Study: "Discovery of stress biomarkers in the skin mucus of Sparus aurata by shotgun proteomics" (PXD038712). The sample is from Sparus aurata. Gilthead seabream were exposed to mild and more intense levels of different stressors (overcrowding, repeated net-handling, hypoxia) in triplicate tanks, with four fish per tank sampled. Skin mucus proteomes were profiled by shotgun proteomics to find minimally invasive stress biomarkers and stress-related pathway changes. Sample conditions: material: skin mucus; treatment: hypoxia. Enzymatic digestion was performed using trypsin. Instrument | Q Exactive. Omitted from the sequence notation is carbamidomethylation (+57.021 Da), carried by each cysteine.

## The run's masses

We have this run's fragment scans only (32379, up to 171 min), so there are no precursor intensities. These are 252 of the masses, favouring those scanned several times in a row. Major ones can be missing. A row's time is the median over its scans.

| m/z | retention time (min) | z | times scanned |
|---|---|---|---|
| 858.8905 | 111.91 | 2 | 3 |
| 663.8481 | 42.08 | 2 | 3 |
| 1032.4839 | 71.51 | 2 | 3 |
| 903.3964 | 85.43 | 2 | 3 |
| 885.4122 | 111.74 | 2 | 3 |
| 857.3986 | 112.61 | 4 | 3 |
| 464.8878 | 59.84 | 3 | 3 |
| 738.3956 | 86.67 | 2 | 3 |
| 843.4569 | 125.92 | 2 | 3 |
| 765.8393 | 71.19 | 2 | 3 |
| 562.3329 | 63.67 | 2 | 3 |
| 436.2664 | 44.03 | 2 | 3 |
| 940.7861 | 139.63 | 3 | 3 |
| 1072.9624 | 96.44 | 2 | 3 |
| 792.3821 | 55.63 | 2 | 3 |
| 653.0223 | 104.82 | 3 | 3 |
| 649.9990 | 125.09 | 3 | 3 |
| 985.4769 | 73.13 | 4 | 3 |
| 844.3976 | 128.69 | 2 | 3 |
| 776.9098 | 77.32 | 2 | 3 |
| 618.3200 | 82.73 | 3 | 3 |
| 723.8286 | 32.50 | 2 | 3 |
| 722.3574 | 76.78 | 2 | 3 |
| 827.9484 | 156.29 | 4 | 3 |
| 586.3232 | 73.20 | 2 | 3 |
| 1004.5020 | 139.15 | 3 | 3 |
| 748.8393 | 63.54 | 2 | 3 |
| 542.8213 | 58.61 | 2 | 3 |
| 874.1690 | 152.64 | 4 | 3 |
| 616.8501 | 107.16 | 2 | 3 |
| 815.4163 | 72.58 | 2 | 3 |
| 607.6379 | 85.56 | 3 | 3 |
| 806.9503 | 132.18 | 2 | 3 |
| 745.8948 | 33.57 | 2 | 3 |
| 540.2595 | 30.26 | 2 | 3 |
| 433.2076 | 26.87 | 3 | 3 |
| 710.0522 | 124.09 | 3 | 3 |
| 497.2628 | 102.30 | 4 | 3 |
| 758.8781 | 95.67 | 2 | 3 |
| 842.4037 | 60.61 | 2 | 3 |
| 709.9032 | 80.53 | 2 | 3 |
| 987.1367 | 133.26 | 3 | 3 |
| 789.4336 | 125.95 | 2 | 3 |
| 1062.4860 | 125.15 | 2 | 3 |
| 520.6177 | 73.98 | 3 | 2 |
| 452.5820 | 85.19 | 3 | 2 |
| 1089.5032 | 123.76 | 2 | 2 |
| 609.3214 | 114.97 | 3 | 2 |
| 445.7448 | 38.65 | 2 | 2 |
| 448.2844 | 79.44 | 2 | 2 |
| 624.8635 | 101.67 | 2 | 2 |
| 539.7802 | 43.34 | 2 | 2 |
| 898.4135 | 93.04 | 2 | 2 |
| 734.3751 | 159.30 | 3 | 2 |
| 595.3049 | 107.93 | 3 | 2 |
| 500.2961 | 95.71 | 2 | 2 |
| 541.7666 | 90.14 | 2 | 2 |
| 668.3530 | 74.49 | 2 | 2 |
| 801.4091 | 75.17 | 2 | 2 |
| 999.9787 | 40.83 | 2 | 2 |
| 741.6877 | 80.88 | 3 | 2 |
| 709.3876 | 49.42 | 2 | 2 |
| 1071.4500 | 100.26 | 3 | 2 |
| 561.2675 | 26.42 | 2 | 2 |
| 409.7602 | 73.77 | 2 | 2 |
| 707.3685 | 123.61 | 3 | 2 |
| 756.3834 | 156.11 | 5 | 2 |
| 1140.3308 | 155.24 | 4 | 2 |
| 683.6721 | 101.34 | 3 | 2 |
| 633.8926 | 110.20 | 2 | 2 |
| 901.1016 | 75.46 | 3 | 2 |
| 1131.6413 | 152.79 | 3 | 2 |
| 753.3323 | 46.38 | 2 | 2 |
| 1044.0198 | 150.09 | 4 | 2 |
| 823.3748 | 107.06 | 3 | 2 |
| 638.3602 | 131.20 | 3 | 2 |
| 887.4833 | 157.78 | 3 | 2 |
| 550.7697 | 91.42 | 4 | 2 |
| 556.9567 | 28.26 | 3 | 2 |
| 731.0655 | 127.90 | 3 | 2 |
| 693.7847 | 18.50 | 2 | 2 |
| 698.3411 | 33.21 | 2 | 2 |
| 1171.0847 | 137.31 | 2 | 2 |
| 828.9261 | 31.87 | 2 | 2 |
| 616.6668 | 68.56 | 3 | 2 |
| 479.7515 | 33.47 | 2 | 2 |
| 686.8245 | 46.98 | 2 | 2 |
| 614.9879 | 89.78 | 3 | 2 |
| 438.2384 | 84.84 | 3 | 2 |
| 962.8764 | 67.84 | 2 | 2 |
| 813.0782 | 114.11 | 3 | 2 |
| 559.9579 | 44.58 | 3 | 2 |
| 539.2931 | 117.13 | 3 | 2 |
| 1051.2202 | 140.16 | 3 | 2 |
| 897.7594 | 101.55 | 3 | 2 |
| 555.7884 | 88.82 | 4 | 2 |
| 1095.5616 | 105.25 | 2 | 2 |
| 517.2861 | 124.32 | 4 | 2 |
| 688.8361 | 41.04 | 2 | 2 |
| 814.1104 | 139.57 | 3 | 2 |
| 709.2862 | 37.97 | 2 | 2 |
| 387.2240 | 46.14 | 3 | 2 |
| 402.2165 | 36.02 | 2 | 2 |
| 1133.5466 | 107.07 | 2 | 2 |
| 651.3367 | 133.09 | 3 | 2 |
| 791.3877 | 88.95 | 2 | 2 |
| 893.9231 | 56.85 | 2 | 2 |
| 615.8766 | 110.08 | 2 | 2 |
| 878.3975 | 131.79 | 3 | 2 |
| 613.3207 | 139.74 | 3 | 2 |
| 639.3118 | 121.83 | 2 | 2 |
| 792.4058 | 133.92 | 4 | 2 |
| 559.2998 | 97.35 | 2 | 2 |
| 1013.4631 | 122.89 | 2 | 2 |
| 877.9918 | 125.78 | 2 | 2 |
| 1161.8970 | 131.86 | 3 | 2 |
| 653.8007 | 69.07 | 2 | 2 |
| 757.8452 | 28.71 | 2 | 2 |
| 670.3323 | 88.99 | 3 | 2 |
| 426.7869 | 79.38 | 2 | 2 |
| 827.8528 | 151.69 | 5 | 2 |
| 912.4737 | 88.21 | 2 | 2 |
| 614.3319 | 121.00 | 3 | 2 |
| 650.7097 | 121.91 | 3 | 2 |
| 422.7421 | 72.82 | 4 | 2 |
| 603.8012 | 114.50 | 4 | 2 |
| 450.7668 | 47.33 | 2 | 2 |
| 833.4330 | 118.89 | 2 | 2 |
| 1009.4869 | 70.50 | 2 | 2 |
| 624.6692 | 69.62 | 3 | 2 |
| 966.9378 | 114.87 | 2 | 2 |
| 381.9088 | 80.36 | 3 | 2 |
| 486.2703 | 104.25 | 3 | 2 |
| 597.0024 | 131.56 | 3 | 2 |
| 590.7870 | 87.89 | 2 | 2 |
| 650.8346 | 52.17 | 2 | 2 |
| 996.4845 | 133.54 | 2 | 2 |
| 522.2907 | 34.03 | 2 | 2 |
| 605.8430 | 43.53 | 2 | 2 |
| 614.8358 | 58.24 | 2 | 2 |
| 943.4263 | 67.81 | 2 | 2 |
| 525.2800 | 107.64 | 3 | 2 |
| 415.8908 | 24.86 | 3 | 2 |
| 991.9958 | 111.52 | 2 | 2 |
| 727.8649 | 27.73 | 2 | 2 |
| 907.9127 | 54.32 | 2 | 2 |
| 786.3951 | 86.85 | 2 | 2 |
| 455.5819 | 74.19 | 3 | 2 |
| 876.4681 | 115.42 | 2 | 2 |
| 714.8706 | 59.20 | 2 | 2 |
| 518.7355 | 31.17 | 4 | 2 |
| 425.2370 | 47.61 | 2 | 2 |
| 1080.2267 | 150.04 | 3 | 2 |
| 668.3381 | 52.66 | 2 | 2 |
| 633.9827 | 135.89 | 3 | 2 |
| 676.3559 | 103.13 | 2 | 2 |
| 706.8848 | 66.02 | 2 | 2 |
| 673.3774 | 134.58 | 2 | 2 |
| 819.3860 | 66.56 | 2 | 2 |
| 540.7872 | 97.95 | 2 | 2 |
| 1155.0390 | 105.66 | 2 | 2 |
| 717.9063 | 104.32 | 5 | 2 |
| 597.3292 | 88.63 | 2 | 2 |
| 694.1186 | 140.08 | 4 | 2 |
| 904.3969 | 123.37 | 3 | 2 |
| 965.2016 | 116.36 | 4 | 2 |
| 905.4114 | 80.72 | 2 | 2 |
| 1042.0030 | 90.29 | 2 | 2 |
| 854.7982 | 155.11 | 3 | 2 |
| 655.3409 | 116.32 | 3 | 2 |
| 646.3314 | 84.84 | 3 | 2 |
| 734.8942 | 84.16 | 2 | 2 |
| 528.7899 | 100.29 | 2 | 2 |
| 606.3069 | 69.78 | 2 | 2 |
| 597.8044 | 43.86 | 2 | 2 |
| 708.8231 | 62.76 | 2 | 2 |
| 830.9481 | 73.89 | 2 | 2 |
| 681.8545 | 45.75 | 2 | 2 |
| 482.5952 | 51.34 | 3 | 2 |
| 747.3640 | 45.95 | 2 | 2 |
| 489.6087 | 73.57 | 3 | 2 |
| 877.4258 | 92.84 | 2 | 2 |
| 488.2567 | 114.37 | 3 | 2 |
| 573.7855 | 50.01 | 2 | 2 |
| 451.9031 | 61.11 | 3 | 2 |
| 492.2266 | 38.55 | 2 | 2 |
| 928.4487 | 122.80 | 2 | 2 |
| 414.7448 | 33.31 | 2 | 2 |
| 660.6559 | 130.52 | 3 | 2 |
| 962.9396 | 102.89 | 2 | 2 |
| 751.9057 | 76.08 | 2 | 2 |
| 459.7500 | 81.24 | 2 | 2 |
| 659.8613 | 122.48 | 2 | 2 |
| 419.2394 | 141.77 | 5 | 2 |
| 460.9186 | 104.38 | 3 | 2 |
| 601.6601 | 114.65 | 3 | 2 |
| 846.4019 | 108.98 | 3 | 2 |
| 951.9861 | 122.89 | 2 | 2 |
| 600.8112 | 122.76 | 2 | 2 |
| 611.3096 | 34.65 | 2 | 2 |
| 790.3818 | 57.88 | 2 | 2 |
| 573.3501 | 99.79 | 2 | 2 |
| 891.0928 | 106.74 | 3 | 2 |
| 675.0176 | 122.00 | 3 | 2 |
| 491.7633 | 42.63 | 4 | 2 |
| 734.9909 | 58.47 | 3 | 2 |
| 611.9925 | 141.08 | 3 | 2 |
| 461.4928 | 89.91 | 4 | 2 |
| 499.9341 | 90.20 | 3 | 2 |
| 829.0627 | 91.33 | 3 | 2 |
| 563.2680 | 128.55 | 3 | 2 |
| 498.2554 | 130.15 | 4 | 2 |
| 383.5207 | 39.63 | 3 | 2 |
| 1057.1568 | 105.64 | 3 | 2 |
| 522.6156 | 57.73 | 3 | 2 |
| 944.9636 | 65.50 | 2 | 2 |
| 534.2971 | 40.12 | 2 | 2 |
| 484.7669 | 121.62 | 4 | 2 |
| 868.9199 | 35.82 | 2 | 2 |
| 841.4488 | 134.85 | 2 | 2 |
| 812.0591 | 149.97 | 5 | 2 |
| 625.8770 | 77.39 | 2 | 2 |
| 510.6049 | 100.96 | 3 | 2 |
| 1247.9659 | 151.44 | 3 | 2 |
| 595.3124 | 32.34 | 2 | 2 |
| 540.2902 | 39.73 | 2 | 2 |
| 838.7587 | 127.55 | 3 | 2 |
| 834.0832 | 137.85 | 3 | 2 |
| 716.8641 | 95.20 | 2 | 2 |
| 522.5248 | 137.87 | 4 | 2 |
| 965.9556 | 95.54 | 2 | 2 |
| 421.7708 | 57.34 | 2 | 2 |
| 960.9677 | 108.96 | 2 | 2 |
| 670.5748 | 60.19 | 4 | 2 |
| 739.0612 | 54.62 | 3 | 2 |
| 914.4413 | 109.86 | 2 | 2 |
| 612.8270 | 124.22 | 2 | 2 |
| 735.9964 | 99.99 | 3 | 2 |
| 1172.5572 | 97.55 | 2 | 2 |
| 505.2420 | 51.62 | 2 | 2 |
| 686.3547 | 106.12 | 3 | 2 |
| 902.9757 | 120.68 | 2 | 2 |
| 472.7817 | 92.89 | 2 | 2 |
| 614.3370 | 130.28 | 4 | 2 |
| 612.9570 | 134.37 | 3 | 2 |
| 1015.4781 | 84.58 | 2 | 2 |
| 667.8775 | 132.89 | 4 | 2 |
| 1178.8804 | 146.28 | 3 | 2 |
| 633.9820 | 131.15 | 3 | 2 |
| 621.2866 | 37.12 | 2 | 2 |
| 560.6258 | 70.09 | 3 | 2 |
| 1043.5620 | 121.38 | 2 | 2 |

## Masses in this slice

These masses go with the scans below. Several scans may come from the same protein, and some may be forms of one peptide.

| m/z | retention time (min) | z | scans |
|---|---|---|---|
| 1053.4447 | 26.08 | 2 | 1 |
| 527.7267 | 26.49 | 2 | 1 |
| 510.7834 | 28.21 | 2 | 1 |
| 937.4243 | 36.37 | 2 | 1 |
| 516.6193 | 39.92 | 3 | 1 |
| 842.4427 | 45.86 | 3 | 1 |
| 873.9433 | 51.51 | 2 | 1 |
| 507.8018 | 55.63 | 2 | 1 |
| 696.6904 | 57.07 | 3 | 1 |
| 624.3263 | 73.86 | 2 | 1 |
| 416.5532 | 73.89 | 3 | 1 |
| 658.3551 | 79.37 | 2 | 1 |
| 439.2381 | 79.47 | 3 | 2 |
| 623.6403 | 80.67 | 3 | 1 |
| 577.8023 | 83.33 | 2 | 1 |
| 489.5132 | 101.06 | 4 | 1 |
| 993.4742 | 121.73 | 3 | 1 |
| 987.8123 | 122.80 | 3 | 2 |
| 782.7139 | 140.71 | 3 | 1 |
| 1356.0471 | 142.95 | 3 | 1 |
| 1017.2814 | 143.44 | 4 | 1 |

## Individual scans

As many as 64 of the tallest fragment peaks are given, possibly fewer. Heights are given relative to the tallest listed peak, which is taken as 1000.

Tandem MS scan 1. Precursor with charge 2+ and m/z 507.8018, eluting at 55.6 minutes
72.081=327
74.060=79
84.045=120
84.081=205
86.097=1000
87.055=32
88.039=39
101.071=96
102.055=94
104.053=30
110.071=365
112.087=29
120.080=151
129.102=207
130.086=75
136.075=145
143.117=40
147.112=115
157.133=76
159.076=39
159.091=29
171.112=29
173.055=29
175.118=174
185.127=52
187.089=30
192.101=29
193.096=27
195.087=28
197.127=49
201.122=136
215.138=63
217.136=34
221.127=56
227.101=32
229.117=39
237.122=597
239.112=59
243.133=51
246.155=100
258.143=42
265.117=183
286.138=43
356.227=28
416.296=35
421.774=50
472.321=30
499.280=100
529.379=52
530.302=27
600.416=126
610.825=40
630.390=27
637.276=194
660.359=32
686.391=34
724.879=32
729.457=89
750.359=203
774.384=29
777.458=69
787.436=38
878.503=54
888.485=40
Interpretation: GDLEALIRK
Posterior probability: 0.99
Protein: Keratin, type II cytoskeletal 8 (LOC115577207, A0A671WU88) (or a close relative)
Assigned peaks: {"imm E-18": 84.045, "imm K-17": 84.081, "imm L/I": 86.097, "imm D": 88.039, "imm E": 102.055, "imm R-17": 112.087, "y1-18": 129.102, "y1-17": 130.086, "y1": 147.112, "b2": 173.055, "a3": 258.143, "b3": 286.138, "y6-18^2": 356.227, "y3": 416.296, "y7^2": 421.774, "prec-17^2": 499.280, "y4": 529.379, "y5": 600.416, "y6": 729.457}

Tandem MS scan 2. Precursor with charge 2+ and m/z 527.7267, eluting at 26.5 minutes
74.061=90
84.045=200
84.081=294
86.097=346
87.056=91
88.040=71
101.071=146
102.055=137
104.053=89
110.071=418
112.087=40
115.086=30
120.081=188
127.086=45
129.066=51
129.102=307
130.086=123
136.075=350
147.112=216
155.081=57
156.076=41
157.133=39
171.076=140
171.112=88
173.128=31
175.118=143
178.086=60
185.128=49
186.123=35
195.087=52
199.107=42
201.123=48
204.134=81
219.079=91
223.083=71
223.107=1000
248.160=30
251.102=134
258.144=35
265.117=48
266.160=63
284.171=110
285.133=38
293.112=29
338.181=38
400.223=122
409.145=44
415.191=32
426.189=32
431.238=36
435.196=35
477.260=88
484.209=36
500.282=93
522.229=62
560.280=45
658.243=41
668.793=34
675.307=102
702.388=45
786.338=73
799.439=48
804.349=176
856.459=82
Interpretation: SYEDEFHK
Posterior probability: 0.99
Protein: Keratin, type II cytoskeletal 8 (LOC115577207, A0A671WU88) (or a close relative)
Assigned peaks: {"imm E-18": 84.045, "imm K-17": 84.081, "imm D": 88.040, "imm E": 102.055, "imm H": 110.071, "imm F": 120.081, "y1-18": 129.102, "y1-17": 130.086, "imm Y": 136.075, "y1": 147.112, "a2": 223.107, "b2": 251.102, "int YE-28": 265.117, "y2-18": 266.160, "y2": 284.171, "int FH": 285.133, "int YE": 293.112, "y3": 431.238, "y7^2": 484.209, "y4": 560.280, "y5": 675.307, "y6-18": 786.338, "y6": 804.349}

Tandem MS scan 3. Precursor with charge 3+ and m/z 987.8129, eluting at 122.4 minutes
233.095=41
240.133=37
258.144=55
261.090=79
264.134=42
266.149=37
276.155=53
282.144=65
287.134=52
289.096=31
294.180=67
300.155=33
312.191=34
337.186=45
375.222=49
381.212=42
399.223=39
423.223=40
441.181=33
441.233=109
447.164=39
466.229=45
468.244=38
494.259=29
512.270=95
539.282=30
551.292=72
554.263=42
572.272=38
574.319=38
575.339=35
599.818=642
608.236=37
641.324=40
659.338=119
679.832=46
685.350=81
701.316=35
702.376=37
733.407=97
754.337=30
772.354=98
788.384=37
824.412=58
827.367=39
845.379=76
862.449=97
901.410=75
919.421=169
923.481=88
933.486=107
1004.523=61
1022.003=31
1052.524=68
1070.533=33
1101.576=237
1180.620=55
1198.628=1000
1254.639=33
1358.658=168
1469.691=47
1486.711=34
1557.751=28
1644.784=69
Interpretation: MEPTIEAFPTTVSAQCPPAAEGTSLVEK
Posterior probability: 0.99
Protein: Fetuin B (LOC115591718, A0A671VS13)
Assigned peaks: {"a2": 233.095, "int PAA": 240.133, "y2-18": 258.144, "b2": 261.090, "int PPA": 266.149, "y2": 276.155, "int PTT-18": 282.144, "int SAQ": 287.134, "int QC": 289.096, "int PTI-18": 294.180, "int PTT": 300.155, "int PTI": 312.191, "int PPAA": 337.186, "y3": 375.222, "int PTTV": 399.223, "b4-18": 441.181, "int EPTI": 441.233, "int SAQC": 447.164, "int PPAAE": 466.229, "int PTIEA": 512.270, "y11^2": 551.292, "b5-18": 554.263, "b5": 572.272, "y5": 575.339, "y12^2": 599.818, "int PTIEAF": 659.338, "y13^2": 679.832, "b6": 701.316, "y7": 733.407, "b7-18": 754.337, "b7": 772.354, "y8": 862.449, "b8-18": 901.410, "b8": 919.421, "y9": 933.486, "y10": 1004.523, "y20^2": 1022.003, "y11": 1101.576, "y12-18": 1180.620, "y12": 1198.628, "y13": 1358.658, "y14-17": 1469.691, "y14": 1486.711, "y15": 1557.751, "y16": 1644.784}

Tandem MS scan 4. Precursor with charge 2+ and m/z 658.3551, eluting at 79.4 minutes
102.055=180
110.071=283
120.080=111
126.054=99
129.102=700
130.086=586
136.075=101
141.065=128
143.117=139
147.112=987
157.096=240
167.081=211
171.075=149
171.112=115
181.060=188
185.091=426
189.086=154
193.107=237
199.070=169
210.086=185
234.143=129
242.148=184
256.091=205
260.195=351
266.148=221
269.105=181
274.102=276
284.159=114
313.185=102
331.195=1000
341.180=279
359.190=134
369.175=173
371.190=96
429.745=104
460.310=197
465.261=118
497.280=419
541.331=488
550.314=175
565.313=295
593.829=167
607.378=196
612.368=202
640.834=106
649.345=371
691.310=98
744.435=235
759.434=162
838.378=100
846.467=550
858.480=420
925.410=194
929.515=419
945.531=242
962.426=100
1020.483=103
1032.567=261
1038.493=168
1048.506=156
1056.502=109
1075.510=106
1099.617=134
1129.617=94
Interpretation: ESGLANHFSLLK
Posterior probability: 0.99
Protein: Fetuin B (LOC115591718, A0A671VS13)
Assigned peaks: {"a1": 102.055, "imm H": 110.071, "imm F": 120.080, "y1-18": 129.102, "y1-17": 130.086, "int GL-28": 143.117, "y1": 147.112, "int GL": 171.112, "a2": 189.086, "b2-18": 199.070, "int GLA": 242.148, "b3-18": 256.091, "y2": 260.195, "b3": 274.102, "b4-18": 369.175, "y7^2": 429.745, "y4": 460.310, "y8^2": 465.261, "y10^2": 550.314, "y11^2": 593.829, "y5": 607.378, "prec-18^2": 649.345, "b7-18": 691.310, "y6": 744.435, "b8-18": 838.378, "y7": 858.480, "b9-18": 925.410, "y8": 929.515, "b10-18": 1038.493, "b10": 1056.502, "y10": 1099.617}

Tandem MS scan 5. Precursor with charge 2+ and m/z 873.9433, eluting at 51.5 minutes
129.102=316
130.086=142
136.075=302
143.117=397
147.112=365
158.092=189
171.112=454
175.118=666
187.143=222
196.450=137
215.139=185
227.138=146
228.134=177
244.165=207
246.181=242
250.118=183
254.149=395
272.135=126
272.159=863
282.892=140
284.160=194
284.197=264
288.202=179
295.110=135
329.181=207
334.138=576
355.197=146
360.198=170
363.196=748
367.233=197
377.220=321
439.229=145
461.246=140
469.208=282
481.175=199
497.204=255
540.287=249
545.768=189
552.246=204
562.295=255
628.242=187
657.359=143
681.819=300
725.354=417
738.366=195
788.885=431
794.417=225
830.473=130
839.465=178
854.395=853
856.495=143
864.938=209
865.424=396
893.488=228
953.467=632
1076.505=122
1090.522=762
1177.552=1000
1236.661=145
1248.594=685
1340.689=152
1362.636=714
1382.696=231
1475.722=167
Interpretation: GITINASHVEYTTANR
Posterior probability: 0.99
Protein: Elongation factor Tu (TUFM, A0A671VS84)
Assigned peaks: {"imm Y": 136.075, "a2": 143.117, "y1-17": 158.092, "b2": 171.112, "y1": 175.118, "int IT-28": 187.143, "int IT": 215.139, "int IN": 228.134, "a3": 244.165, "b3-18": 254.149, "y2-17": 272.135, "b3": 272.159, "int TIN": 329.181, "y3": 360.198, "b4-18": 367.233, "y4": 461.246, "y9^2": 545.768, "y5": 562.295, "b7": 657.359, "y12^2": 681.819, "y6": 725.354, "y13^2": 738.366, "y14^2": 788.885, "b8": 794.417, "y7": 854.395, "prec-18^2": 864.938, "prec-17^2": 865.424, "b9": 893.488, "y8": 953.467, "y9": 1090.522, "y10": 1177.552, "y11": 1248.594, "y12": 1362.636, "y13": 1475.722}

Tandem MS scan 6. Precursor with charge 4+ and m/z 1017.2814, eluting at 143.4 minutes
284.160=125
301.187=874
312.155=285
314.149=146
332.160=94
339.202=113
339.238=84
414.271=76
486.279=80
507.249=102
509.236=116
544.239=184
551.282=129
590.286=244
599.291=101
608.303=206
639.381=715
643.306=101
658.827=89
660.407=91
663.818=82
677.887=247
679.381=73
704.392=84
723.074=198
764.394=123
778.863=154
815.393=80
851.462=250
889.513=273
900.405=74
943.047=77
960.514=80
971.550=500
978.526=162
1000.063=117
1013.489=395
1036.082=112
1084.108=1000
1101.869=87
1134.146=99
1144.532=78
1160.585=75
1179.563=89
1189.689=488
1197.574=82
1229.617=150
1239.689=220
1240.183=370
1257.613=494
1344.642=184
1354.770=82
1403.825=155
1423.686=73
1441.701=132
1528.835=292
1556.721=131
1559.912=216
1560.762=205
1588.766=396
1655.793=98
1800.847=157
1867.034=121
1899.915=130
Interpretation: MLPAMDRPMTLPSFPDVPAGGPEVGVTLPLKPDPQIPGK
Posterior probability: 0.85
Protein: Fetuin B (LOC115591718, A0A671VS13)
Assigned peaks: {"y3-17": 284.160, "y3": 301.187, "int PDV": 312.155, "int PSF-18": 314.149, "int PSF": 332.160, "int PQI": 339.202, "int PLK": 339.238, "y4": 414.271, "int PAGGPE": 509.236, "int PSFPD": 544.239, "int PDPQI": 551.282, "y6": 639.381, "int PSFPDV": 643.306, "y22^3": 723.074, "b7": 815.393, "y8": 851.462, "y18^2": 943.047, "y19^2": 971.550, "y20^2": 1000.063, "y22^2": 1084.108, "b10": 1144.532, "y11": 1189.689, "a11": 1229.617, "y25^2": 1239.689, "y25^2 iso1": 1240.183, "b11": 1257.613, "y13": 1403.825, "b13-18": 1423.686, "b13": 1441.701, "y15": 1559.912, "a14": 1560.762, "b14": 1588.766, "b16": 1800.847, "b17": 1899.915}

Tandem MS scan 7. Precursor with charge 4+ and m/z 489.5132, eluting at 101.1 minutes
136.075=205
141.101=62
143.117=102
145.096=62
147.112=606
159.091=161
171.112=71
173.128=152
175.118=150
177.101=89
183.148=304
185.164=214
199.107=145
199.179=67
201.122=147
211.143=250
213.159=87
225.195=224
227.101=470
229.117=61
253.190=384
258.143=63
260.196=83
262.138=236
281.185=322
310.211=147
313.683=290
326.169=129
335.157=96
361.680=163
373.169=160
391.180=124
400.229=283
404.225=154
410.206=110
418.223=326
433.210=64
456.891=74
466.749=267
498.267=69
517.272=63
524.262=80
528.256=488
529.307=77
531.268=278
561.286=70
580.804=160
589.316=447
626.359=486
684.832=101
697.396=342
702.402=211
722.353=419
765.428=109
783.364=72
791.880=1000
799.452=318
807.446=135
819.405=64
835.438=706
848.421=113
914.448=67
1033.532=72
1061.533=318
Interpretation: HYRPDLTREEAVDLLK
Posterior probability: 0.90
Protein: Proteasome subunit beta (PSMB2, A0A671UXK8)
Assigned peaks: {"imm Y": 136.075, "y1": 147.112, "b3^2": 229.117, "y2": 260.196, "int PDL": 326.169, "b5^2": 335.157, "b10^3": 433.210, "b11^3": 456.891, "b13^3": 528.256, "b11^2": 684.832, "b13-17^2": 783.364, "b13^2": 791.880, "b14^2": 848.421}

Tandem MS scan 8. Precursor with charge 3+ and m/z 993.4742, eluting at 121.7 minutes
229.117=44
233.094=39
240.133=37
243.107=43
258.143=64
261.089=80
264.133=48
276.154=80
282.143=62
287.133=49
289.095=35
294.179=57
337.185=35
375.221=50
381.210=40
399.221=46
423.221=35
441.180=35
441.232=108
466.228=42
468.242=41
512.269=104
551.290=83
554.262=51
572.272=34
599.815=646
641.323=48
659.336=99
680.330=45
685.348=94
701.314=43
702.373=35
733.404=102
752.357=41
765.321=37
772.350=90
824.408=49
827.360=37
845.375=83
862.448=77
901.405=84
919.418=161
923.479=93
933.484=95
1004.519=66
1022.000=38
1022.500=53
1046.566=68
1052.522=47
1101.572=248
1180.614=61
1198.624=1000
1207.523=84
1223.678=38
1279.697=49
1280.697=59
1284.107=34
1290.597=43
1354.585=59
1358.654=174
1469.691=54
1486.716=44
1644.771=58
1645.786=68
Against scan 3, the neutral mass is about 16.98 Da heavier. The peaks in common include scan 3's y8, y9, y10, y11, y11^2, y12, y12^2 and y13.
Interpretation: MEPTIEAFP(+15.99)TTVSAQ(+0.98)CPPAAEGTSLVEK
Posterior probability: 0.99
Protein: Fetuin B (LOC115591718, A0A671VS13)
Assigned peaks: {"int VE": 229.117, "a2": 233.094, "int PAA": 240.133, "y2-18": 258.143, "b2": 261.089, "y2": 276.154, "int PPAA": 337.185, "y3": 375.221, "b4-18": 441.180, "int EPTI": 441.232, "int PPAAE": 466.228, "int PTIEA": 512.269, "y11^2": 551.290, "b5-18": 554.262, "b5": 572.272, "y12^2": 599.815, "int PTIEAF": 659.336, "b6": 701.314, "y7": 733.404, "b7": 772.350, "y8": 862.448, "b8-18": 901.405, "b8": 919.418, "y9": 933.484, "y10": 1004.519, "y11": 1101.572, "y12-18": 1180.614, "y12": 1198.624, "y13": 1358.654, "y14-18": 1469.691}

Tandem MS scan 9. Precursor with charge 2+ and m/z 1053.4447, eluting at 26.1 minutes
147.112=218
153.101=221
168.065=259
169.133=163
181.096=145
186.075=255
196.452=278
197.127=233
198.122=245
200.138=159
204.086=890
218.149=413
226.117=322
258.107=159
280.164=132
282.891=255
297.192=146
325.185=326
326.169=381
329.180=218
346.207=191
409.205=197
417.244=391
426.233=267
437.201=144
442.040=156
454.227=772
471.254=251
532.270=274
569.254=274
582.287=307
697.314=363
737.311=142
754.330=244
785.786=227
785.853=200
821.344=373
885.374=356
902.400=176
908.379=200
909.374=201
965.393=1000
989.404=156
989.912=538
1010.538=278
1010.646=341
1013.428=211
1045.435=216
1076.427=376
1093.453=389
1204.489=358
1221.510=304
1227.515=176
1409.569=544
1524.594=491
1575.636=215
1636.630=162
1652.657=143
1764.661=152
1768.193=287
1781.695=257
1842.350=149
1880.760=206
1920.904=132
Interpretation: GAPVEQDGMQQGSCEDAQAK
Posterior probability: 0.99
Protein: Fetuin B (LOC115591718, A0A671VS13)
Assigned peaks: {"y1": 147.112, "int PV-28": 169.133, "int PV": 197.127, "a3": 198.122, "y2-18": 200.138, "y2": 218.149, "b3": 226.117, "int EQ": 258.107, "a4": 297.192, "b4": 325.185, "int PVE": 326.169, "y3-17": 329.180, "y3": 346.207, "y4": 417.244, "a5": 426.233, "b5": 454.227, "y5": 532.270, "int PVEQD": 569.254, "b6": 582.287, "b7": 697.314, "b8-17": 737.311, "b8": 754.330, "y7": 821.344, "b9": 885.374, "y8": 908.379, "y9": 965.393, "y18^2": 989.404, "b10": 1013.428, "y10-17": 1076.427, "y10": 1093.453, "y11-17": 1204.489, "y11": 1221.510, "y13": 1409.569, "y14": 1524.594, "y15": 1652.657, "y16-17": 1764.661, "y16": 1781.695, "y17": 1880.760}

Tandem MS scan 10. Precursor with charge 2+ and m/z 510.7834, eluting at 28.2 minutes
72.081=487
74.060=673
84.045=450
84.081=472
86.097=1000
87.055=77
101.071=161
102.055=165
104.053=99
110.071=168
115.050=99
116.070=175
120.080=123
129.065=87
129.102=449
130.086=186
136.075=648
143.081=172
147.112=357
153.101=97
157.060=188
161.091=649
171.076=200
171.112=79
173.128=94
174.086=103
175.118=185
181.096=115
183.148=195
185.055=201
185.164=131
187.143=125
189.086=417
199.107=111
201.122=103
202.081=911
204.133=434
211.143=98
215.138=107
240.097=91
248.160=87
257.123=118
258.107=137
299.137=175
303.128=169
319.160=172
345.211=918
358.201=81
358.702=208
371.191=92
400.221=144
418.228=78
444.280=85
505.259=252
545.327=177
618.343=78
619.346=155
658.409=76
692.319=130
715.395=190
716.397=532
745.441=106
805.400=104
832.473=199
Interpretation: TSSSLTVPTK
Posterior probability: 0.99
Protein: Protein kinase C and casein kinase substrate in neurons 2 (PACSIN2, A0A671VY08)
Assigned peaks: {"imm V": 72.081, "a1": 74.060, "imm K-17": 84.081, "imm L/I": 86.097, "y1-18": 129.102, "y1-17": 130.086, "y1": 147.112, "a2": 161.091, "b2-18": 171.076, "b2": 189.086, "y2": 248.160, "b3-18": 258.107, "y3": 345.211, "y4": 444.280, "y5": 545.327, "y6": 658.409, "y7": 745.441, "y8": 832.473}
Likely co-fragmented peptide: SNTPISVDGK, 2+, precursor 509.26. Ions: b2 202.081, y2 204.133, b3 303.128, y3 319.160, y4 418.228, y5 505.259, y6 618.343, y7 715.395

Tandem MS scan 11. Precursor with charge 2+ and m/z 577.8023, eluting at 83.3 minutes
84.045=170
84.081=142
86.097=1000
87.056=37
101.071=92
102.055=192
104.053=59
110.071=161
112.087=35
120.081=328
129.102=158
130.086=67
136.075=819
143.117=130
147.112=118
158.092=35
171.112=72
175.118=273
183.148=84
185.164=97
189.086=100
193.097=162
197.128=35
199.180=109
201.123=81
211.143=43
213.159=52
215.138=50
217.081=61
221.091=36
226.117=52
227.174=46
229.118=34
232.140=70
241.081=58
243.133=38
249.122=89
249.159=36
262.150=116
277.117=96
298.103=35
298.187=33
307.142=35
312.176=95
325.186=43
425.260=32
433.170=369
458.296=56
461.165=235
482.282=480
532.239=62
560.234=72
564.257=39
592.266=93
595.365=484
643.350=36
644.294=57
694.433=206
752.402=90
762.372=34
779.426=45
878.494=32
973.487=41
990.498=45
Interpretation: (-17.03)-QEGYVLGLHR
Posterior probability: 0.99
Protein: Fetuin B (LOC115591718, A0A671VS13)
Assigned peaks: {"a1": 84.045, "imm L/I": 86.097, "imm Q": 101.071, "imm E": 102.055, "imm H": 110.071, "imm R-17": 112.087, "imm Y": 136.075, "int LG-28": 143.117, "y1-17": 158.092, "int LG": 171.112, "y1": 175.118, "int VL-28": 185.164, "int GY-28": 193.097, "int VL": 213.159, "int GY": 221.091, "b2": 241.081, "b3": 298.103, "y5^2": 298.187, "y2": 312.176, "y3": 425.260, "a4": 433.170, "b4": 461.165, "y4": 482.282, "a5": 532.239, "b5": 560.234, "y5": 595.365, "y6": 694.433}

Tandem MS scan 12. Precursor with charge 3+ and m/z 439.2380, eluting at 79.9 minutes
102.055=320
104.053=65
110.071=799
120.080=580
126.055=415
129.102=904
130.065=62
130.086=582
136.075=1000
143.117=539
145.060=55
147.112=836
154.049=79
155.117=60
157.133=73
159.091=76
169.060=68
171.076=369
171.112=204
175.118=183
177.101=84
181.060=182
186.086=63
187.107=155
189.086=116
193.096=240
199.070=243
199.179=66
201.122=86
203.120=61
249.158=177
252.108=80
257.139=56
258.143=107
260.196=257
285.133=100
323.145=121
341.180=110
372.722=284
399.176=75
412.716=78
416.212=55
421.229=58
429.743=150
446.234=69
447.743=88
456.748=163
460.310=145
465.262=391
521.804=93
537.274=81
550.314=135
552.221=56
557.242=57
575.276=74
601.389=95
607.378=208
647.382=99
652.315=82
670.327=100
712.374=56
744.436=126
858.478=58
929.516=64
The same neutral mass as scan 4, at another charge and at about the same time. Recurring here: that scan's y4, y5, y6, y7, y7^2, y8, y8^2 and y10^2.
Interpretation: ESGLANHFSLLK
Posterior probability: 0.99
Protein: Fetuin B (LOC115591718, A0A671VS13)
Assigned peaks: {"a1": 102.055, "imm H": 110.071, "imm F": 120.080, "y1-18": 129.102, "y1-17": 130.086, "int GL-28": 143.117, "int SG": 145.060, "y1": 147.112, "int GL": 171.112, "int AN": 186.086, "a2": 189.086, "b2-18": 199.070, "int SL": 201.122, "int NH": 252.108, "int HF-28": 257.139, "int SGL": 258.143, "y2": 260.196, "int HF": 285.133, "int ANH": 323.145, "y6^2": 372.722, "int NHF": 399.176, "y7-17^2": 421.229, "y7^2": 429.743, "y8-17^2": 456.748, "y4": 460.310, "y8^2": 465.262, "y9^2": 521.804, "y10^2": 550.314, "y5": 607.378, "y6": 744.436, "y7": 858.478, "y8": 929.516}

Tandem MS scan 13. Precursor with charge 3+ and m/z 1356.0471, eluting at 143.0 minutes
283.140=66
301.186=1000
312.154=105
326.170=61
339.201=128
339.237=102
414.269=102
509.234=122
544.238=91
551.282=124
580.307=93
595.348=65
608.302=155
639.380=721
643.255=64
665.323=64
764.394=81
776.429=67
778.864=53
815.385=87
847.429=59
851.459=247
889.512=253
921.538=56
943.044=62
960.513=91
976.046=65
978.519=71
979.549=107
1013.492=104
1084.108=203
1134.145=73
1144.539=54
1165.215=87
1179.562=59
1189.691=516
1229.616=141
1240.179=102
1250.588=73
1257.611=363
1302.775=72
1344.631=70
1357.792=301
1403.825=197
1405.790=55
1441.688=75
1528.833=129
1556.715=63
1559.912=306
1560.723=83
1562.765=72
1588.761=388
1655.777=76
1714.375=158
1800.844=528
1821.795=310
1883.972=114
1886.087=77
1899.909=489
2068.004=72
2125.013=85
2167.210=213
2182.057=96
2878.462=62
Same neutral mass as scan 6, at another charge and at about the same time. Recurring here: that scan's y4, y6, y8, y11, y13, y15, y18^2 and y22^2.
Interpretation: MLPAMDRPMTLPSFPDVPAGGPEVGVTLPLKPDPQIPGK
Posterior probability: 0.99
Protein: Fetuin B (LOC115591718, A0A671VS13)
Assigned peaks: {"int PAGG": 283.140, "y3": 301.186, "int PDV": 312.154, "int PEV": 326.170, "int PQI": 339.201, "int PLK": 339.237, "y4": 414.269, "int PAGGPE": 509.234, "int PSFPD": 544.238, "int PDPQI": 551.282, "y11^2": 595.348, "y6": 639.380, "b7": 815.385, "y8": 851.459, "y18^2": 943.044, "y9": 979.549, "y22^2": 1084.108, "b10": 1144.539, "y11": 1189.691, "a11": 1229.616, "b11": 1257.611, "y12": 1302.775, "y13": 1403.825, "b13": 1441.688, "y15": 1559.912, "b14": 1588.761, "b33^2": 1714.375, "b16": 1800.844, "b17": 1899.909, "b19": 2068.004, "b20": 2125.013, "y22": 2167.210, "b21": 2182.057}

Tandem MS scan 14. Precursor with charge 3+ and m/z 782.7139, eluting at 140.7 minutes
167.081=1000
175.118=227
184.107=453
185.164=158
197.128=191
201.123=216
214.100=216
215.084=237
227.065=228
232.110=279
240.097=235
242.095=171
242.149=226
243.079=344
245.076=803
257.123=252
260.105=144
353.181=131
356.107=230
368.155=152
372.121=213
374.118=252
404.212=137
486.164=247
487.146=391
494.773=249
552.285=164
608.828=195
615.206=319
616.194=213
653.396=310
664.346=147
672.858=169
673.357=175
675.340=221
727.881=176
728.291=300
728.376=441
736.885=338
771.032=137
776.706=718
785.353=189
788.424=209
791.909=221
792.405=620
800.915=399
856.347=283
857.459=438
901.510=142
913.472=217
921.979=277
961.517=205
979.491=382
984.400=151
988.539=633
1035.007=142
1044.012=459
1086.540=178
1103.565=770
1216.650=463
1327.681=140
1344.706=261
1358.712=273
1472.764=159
Interpretation: QMEDELQQQIDSLLRDQEK
Posterior probability: 0.99
Protein: Keratin, type II cytoskeletal 8 (LOC115577207, A0A671WU88) (or a close relative)
Assigned peaks: {"int SL": 201.123, "int ED-18": 227.065, "a2": 232.110, "b2-18": 242.095, "int LQ": 242.149, "b2-17": 243.079, "int ED": 245.076, "int QQ": 257.123, "b2": 260.105, "int EDE-18": 356.107, "b3-17": 372.121, "int EDE": 374.118, "y3": 404.212, "b4-18": 486.164, "b4-17": 487.146, "y8^2": 494.773, "y9^2": 552.285, "y10^2": 608.828, "b5-18": 615.206, "b5-17": 616.194, "y11-17^2": 664.346, "y11^2": 672.858, "y11^2 iso1": 673.357, "y5": 675.340, "y12-18^2": 727.881, "b6-18": 728.291, "y12-17^2": 728.376, "y12^2": 736.885, "prec-18^3": 776.706, "y6": 788.424, "y13-18^2": 791.909, "y13-17^2": 792.405, "y13^2": 800.915, "b7-18": 856.347, "y14^2": 857.459, "y7": 901.510, "y15-17^2": 913.472, "y15^2": 921.979, "y16^2": 979.491, "b8-18": 984.400, "y8": 988.539, "y17-18^2": 1035.007, "y17^2": 1044.012, "y9-17": 1086.540, "y9": 1103.565, "y10": 1216.650, "y11-17": 1327.681, "y11": 1344.706, "y12": 1472.764}

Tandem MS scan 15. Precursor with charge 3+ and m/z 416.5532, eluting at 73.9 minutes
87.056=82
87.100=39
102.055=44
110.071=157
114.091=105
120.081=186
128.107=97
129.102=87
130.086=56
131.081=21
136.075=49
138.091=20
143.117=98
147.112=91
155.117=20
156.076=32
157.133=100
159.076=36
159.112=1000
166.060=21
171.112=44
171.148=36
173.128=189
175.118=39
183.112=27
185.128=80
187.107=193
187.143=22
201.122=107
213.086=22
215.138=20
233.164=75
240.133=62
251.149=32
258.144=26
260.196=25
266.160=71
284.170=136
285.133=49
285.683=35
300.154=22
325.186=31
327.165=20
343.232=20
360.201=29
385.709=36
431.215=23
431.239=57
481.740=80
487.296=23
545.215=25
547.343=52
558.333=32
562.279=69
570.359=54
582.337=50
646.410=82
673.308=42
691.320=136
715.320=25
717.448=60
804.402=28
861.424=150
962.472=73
Interpretation: SVVTGIEMFHK
Posterior probability: 0.99
Protein: Elongation factor Tu (TUFM, A0A671VS84)
Assigned peaks: {"imm E": 102.055, "imm H": 110.071, "imm F": 120.081, "y1-18": 129.102, "y1-17": 130.086, "int TG-28": 131.081, "int GI-28": 143.117, "y1": 147.112, "int TG": 159.076, "a2": 159.112, "int GI": 171.112, "int VT-28": 173.128, "int VT-18": 183.112, "b2": 187.107, "int VT": 201.122, "int VTG-18": 240.133, "int VTG": 258.144, "y2-18": 266.160, "y2": 284.170, "int FH": 285.133, "int GIE": 300.154, "y7^2": 431.215, "y3": 431.239, "y8^2": 481.740, "int EMFH": 545.215, "y4": 562.279, "y5-18": 673.308, "y5": 691.320, "y6": 804.402, "y7": 861.424, "y8": 962.472}

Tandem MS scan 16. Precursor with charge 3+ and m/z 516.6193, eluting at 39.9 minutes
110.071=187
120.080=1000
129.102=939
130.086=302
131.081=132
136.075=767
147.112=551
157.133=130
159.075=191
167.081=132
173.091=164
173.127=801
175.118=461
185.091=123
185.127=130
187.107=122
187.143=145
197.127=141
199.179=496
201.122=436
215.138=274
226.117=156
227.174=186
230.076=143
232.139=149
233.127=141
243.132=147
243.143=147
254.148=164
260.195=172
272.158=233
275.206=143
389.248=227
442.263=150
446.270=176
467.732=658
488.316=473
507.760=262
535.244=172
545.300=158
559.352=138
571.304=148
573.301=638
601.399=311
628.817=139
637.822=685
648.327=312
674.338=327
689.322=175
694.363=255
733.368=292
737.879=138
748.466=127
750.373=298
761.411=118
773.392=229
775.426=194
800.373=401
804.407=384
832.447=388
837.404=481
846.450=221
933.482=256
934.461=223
Interpretation: KAELENDFIVNKK
Posterior probability: 0.99
Protein: Keratin, type II cytoskeletal 8 (LOC115577207, A0A671WU88) (or a close relative)
Assigned peaks: {"imm F": 120.080, "y1-18": 129.102, "y1-17": 130.086, "y1": 147.112, "y2": 275.206, "y3": 389.248, "b4": 442.263, "y4": 488.316, "b5": 571.304, "y5": 601.399, "y6": 748.466, "b7": 800.373}

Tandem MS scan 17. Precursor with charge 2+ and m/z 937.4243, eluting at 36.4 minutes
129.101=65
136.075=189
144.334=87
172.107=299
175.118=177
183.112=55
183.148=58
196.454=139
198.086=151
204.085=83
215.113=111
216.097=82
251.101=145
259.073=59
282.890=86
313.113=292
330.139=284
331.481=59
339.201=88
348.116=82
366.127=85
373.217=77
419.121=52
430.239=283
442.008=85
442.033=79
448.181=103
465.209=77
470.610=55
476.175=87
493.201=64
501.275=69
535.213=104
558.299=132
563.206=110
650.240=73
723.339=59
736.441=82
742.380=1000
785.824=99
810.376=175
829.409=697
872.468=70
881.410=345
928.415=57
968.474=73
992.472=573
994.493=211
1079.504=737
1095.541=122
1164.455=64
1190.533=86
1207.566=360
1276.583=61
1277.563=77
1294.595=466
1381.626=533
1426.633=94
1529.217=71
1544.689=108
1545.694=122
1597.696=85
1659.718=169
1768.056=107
Interpretation: GR(+0.98)DYSSQSYSPSGAGPTR
Posterior probability: 0.90
Protein: Keratin, type II cytoskeletal 8 (LOC115577207, A0A671WU88) (or a close relative)
Assigned peaks: {"imm Y": 136.075, "y1": 175.118, "b2-17": 198.086, "b2": 215.113, "int SQ": 216.097, "int YS": 251.101, "b3-17": 313.113, "b3": 330.139, "int DYS-18": 348.116, "int DYS": 366.127, "y3": 373.217, "y4": 430.239, "a4": 465.209, "b4-17": 476.175, "b4": 493.201, "y5": 501.275, "y6": 558.299, "b5-17": 563.206, "b6-17": 650.240, "y8": 742.380, "y9": 829.409, "prec-18^2": 928.415, "y10": 992.472, "y11": 1079.504, "y12-17": 1190.533, "y12": 1207.566, "y13-18": 1276.583, "y13-17": 1277.563, "y13": 1294.595, "y14": 1381.626, "y15": 1544.689, "y15 iso1": 1545.694, "y16": 1659.718}

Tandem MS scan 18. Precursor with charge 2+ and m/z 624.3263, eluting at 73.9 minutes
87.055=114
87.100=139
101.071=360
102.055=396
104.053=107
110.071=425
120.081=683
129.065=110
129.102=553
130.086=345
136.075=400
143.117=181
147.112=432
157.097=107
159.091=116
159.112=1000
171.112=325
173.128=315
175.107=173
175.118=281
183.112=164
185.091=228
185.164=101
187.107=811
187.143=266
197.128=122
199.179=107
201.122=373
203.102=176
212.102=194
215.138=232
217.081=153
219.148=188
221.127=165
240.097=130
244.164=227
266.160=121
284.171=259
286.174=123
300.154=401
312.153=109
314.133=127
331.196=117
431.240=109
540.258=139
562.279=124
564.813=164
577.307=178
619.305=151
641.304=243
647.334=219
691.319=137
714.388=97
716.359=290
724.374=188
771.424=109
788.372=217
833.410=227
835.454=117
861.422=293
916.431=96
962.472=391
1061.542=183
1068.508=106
Same neutral mass as scan 15, at another charge and at about the same time. Recurring here: scan 15's b2, y1, y2, y3, y4, y5, y7 and y8.
Interpretation: SVVTGIEMFHK
Posterior probability: 0.99
Protein: Elongation factor Tu (TUFM, A0A671VS84)
Assigned peaks: {"imm E": 102.055, "imm M": 104.053, "imm H": 110.071, "imm F": 120.081, "y1-18": 129.102, "y1-17": 130.086, "y1": 147.112, "a2": 159.112, "b2": 187.107, "y2-18": 266.160, "y2": 284.171, "b3": 286.174, "int GIE": 300.154, "y3": 431.240, "y4": 562.279, "y5": 691.319, "y7": 861.422, "y8": 962.472, "y9": 1061.542}

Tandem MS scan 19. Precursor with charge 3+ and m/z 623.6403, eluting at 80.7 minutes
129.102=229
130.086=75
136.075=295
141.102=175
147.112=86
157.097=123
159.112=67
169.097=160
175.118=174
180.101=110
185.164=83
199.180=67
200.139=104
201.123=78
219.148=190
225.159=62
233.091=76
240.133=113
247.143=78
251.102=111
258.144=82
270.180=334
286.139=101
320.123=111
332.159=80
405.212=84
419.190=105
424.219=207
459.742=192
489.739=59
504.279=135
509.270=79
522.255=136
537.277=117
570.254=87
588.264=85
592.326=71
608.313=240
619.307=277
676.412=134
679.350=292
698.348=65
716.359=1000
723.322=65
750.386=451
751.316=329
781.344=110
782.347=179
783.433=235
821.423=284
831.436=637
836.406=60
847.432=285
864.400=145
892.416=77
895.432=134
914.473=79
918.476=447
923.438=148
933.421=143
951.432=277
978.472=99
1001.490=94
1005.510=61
Interpretation: MRNGYELSPAAAANFTR
Posterior probability: 0.99
Protein: Proteasome subunit beta (PSMB2, A0A671UXK8)
Assigned peaks: {"imm Y": 136.075, "y1": 175.118, "int PAA": 240.133, "y9^2": 459.742, "y4": 537.277, "y5": 608.313, "y6": 679.350, "a6": 723.322, "y7": 750.386, "b6": 751.316, "y8": 821.423, "a7": 836.406, "b7": 864.400, "y9": 918.476, "a8": 923.438, "b8-18": 933.421, "b8": 951.432, "y10": 1005.510}

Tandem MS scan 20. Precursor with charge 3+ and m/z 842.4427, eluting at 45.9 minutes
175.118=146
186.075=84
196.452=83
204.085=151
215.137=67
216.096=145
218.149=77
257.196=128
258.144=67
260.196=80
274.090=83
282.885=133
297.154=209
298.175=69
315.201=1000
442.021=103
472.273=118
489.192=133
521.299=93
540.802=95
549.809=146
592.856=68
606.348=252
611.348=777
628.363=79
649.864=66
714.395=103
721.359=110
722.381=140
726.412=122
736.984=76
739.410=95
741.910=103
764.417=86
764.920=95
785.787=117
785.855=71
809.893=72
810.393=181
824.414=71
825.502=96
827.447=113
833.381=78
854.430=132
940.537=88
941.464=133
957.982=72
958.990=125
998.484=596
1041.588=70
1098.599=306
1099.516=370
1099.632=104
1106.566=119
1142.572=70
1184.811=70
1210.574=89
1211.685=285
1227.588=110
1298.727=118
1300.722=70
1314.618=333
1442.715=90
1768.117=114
Interpretation: KKPSEGVTLTGISQTGSDQPAQPAK
Posterior probability: 0.99
Protein: Protein kinase C and casein kinase substrate in neurons 2 (PACSIN2, A0A671VY08)
Assigned peaks: {"int TL": 215.137, "int SQ": 216.096, "y2": 218.149, "b2": 257.196, "int GVT": 258.144, "int QPA": 297.154, "y3-17": 298.175, "y3": 315.201, "b10^2": 521.299, "b11-18^2": 540.802, "b11^2": 549.809, "b12^2": 606.348, "y6": 611.348, "b13^2": 649.864, "y7-17": 722.381, "b7": 726.412, "y7": 739.410, "b15^2": 764.417, "b15^2 iso1": 764.920, "b8": 827.447, "y8": 854.430, "b9": 940.537, "y9": 941.464, "b19^2": 957.982, "y10": 998.484, "b10": 1041.588, "b11": 1098.599, "y11": 1099.516, "y12-17": 1210.574, "b12": 1211.685, "y12": 1227.588, "b13": 1298.727, "y13": 1314.618}

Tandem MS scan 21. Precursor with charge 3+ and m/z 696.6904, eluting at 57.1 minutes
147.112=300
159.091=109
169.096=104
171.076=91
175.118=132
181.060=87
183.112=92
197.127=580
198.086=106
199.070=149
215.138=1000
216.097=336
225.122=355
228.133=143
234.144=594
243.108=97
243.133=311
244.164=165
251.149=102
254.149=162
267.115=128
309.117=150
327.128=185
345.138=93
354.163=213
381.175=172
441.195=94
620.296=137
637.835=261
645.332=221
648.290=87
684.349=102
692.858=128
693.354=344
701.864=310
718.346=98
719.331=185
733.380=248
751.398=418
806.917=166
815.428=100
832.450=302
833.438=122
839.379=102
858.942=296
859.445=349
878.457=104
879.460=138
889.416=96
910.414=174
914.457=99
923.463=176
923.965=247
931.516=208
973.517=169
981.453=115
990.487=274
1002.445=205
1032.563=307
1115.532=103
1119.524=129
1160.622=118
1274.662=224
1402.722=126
Interpretation: ELESQVQNQTVVLRDDSK
Posterior probability: 0.99
Protein: Keratin, type II cytoskeletal 8 (LOC115577207, A0A671WU88) (or a close relative)
Assigned peaks: {"y1": 147.112, "int SQ-18": 198.086, "a2": 215.138, "int SQ": 216.097, "b2-18": 225.122, "int QV": 228.133, "y2": 234.144, "int QN": 243.108, "b2": 243.133, "int ESQ-18": 327.128, "int ESQ": 345.138, "b3-18": 354.163, "b4-18": 441.195, "y5": 620.296, "y11^2": 637.835, "y12-18^2": 692.858, "y12-17^2": 693.354, "y12^2": 701.864, "y6": 733.380, "y13^2": 751.398, "y14-17^2": 806.917, "y14^2": 815.428, "y7": 832.450, "y15^2": 858.942, "y15^2 iso1": 859.445, "b8-18": 910.414, "y16-18^2": 914.457, "y16^2": 923.463, "y16^2 iso1": 923.965, "y8": 931.516, "y9": 1032.563, "y10": 1160.622, "y11": 1274.662, "y12": 1402.722}

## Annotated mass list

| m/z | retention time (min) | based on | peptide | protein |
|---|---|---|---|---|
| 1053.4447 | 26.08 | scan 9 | GAPVEQDGMQQGSCEDAQAK | Fetuin B (A0A671VS13) |
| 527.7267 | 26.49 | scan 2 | SYEDEFHK | Keratin, type II cytoskeletal 8 (A0A671WU88) (or a close relative) |
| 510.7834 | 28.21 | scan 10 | TSSSLTVPTK | PACSIN2 |
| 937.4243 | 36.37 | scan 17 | GR(+0.98)DYSSQSYSPSGAGPTR | Keratin, type II cytoskeletal 8 (A0A671WU88) (or a close relative) |
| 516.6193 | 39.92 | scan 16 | KAELENDFIVNKK | Keratin, type II cytoskeletal 8 (A0A671WU88) (or a close relative) |
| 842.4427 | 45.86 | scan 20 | KKPSEGVTLTGISQTGSDQPAQPAK | PACSIN2 |
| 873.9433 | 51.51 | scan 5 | GITINASHVEYTTANR | TUFM |
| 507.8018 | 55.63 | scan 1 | GDLEALIRK | Keratin, type II cytoskeletal 8 (A0A671WU88) (or a close relative) |
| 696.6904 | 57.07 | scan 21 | ELESQVQNQTVVLRDDSK | Keratin, type II cytoskeletal 8 (A0A671WU88) (or a close relative) |
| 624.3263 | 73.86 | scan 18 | SVVTGIEMFHK | TUFM |
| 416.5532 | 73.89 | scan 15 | SVVTGIEMFHK | TUFM |
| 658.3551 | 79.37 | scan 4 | ESGLANHFSLLK | Fetuin B (A0A671VS13) |
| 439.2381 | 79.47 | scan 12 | ESGLANHFSLLK | Fetuin B (A0A671VS13) |
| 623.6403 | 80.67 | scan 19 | MRNGYELSPAAAANFTR | PSMB2 |
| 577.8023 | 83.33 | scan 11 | (-17.03)-QEGYVLGLHR | Fetuin B (A0A671VS13) |
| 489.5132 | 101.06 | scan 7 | HYRPDLTREEAVDLLK | PSMB2 |
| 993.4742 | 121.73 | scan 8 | MEPTIEAFP(+15.99)TTVSAQ(+0.98)CPPAAEGTSLVEK | Fetuin B (A0A671VS13) |
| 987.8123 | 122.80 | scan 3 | MEPTIEAFPTTVSAQCPPAAEGTSLVEK | Fetuin B (A0A671VS13) |
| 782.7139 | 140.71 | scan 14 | QMEDELQQQIDSLLRDQEK | Keratin, type II cytoskeletal 8 (A0A671WU88) (or a close relative) |
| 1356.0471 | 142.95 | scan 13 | MLPAMDRPMTLPSFPDVPAGGPEVGVTLPLKPDPQIPGK | Fetuin B (A0A671VS13) |
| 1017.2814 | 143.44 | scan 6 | MLPAMDRPMTLPSFPDVPAGGPEVGVTLPLKPDPQIPGK | Fetuin B (A0A671VS13) |

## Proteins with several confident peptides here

- Scans 1, 2, 14, 16, 17 and 21: 6 peptides of Keratin, type II cytoskeletal 8 (LOC115577207, A0A671WU88). These scans cover residues 4-21, 88-106, 124-144, 180-197 and 265-273 of its 434 residues.
- Scans 3, 4, 6, 8, 9, 11, 12 and 13: 5 peptides of Fetuin B (LOC115591718, A0A671VS13). These scans cover residues 103-122, 137-146, 260-271 and 514-580 of its 592 residues.
- Scans 5, 15 and 18: 2 peptides of Elongation factor Tu (TUFM, A0A671VS84). These scans cover residues 100-115 and 296-306 of its 446 residues.
- Scans 7 and 19: 2 peptides of Proteasome subunit beta (PSMB2, A0A671UXK8). These scans cover residues 69-85 and 146-161 of its 199 residues.
- Scans 10 and 20: 2 peptides of Protein kinase C and casein kinase substrate in neurons 2 (PACSIN2, A0A671VY08). These scans cover residues 333-367 of its 508 residues.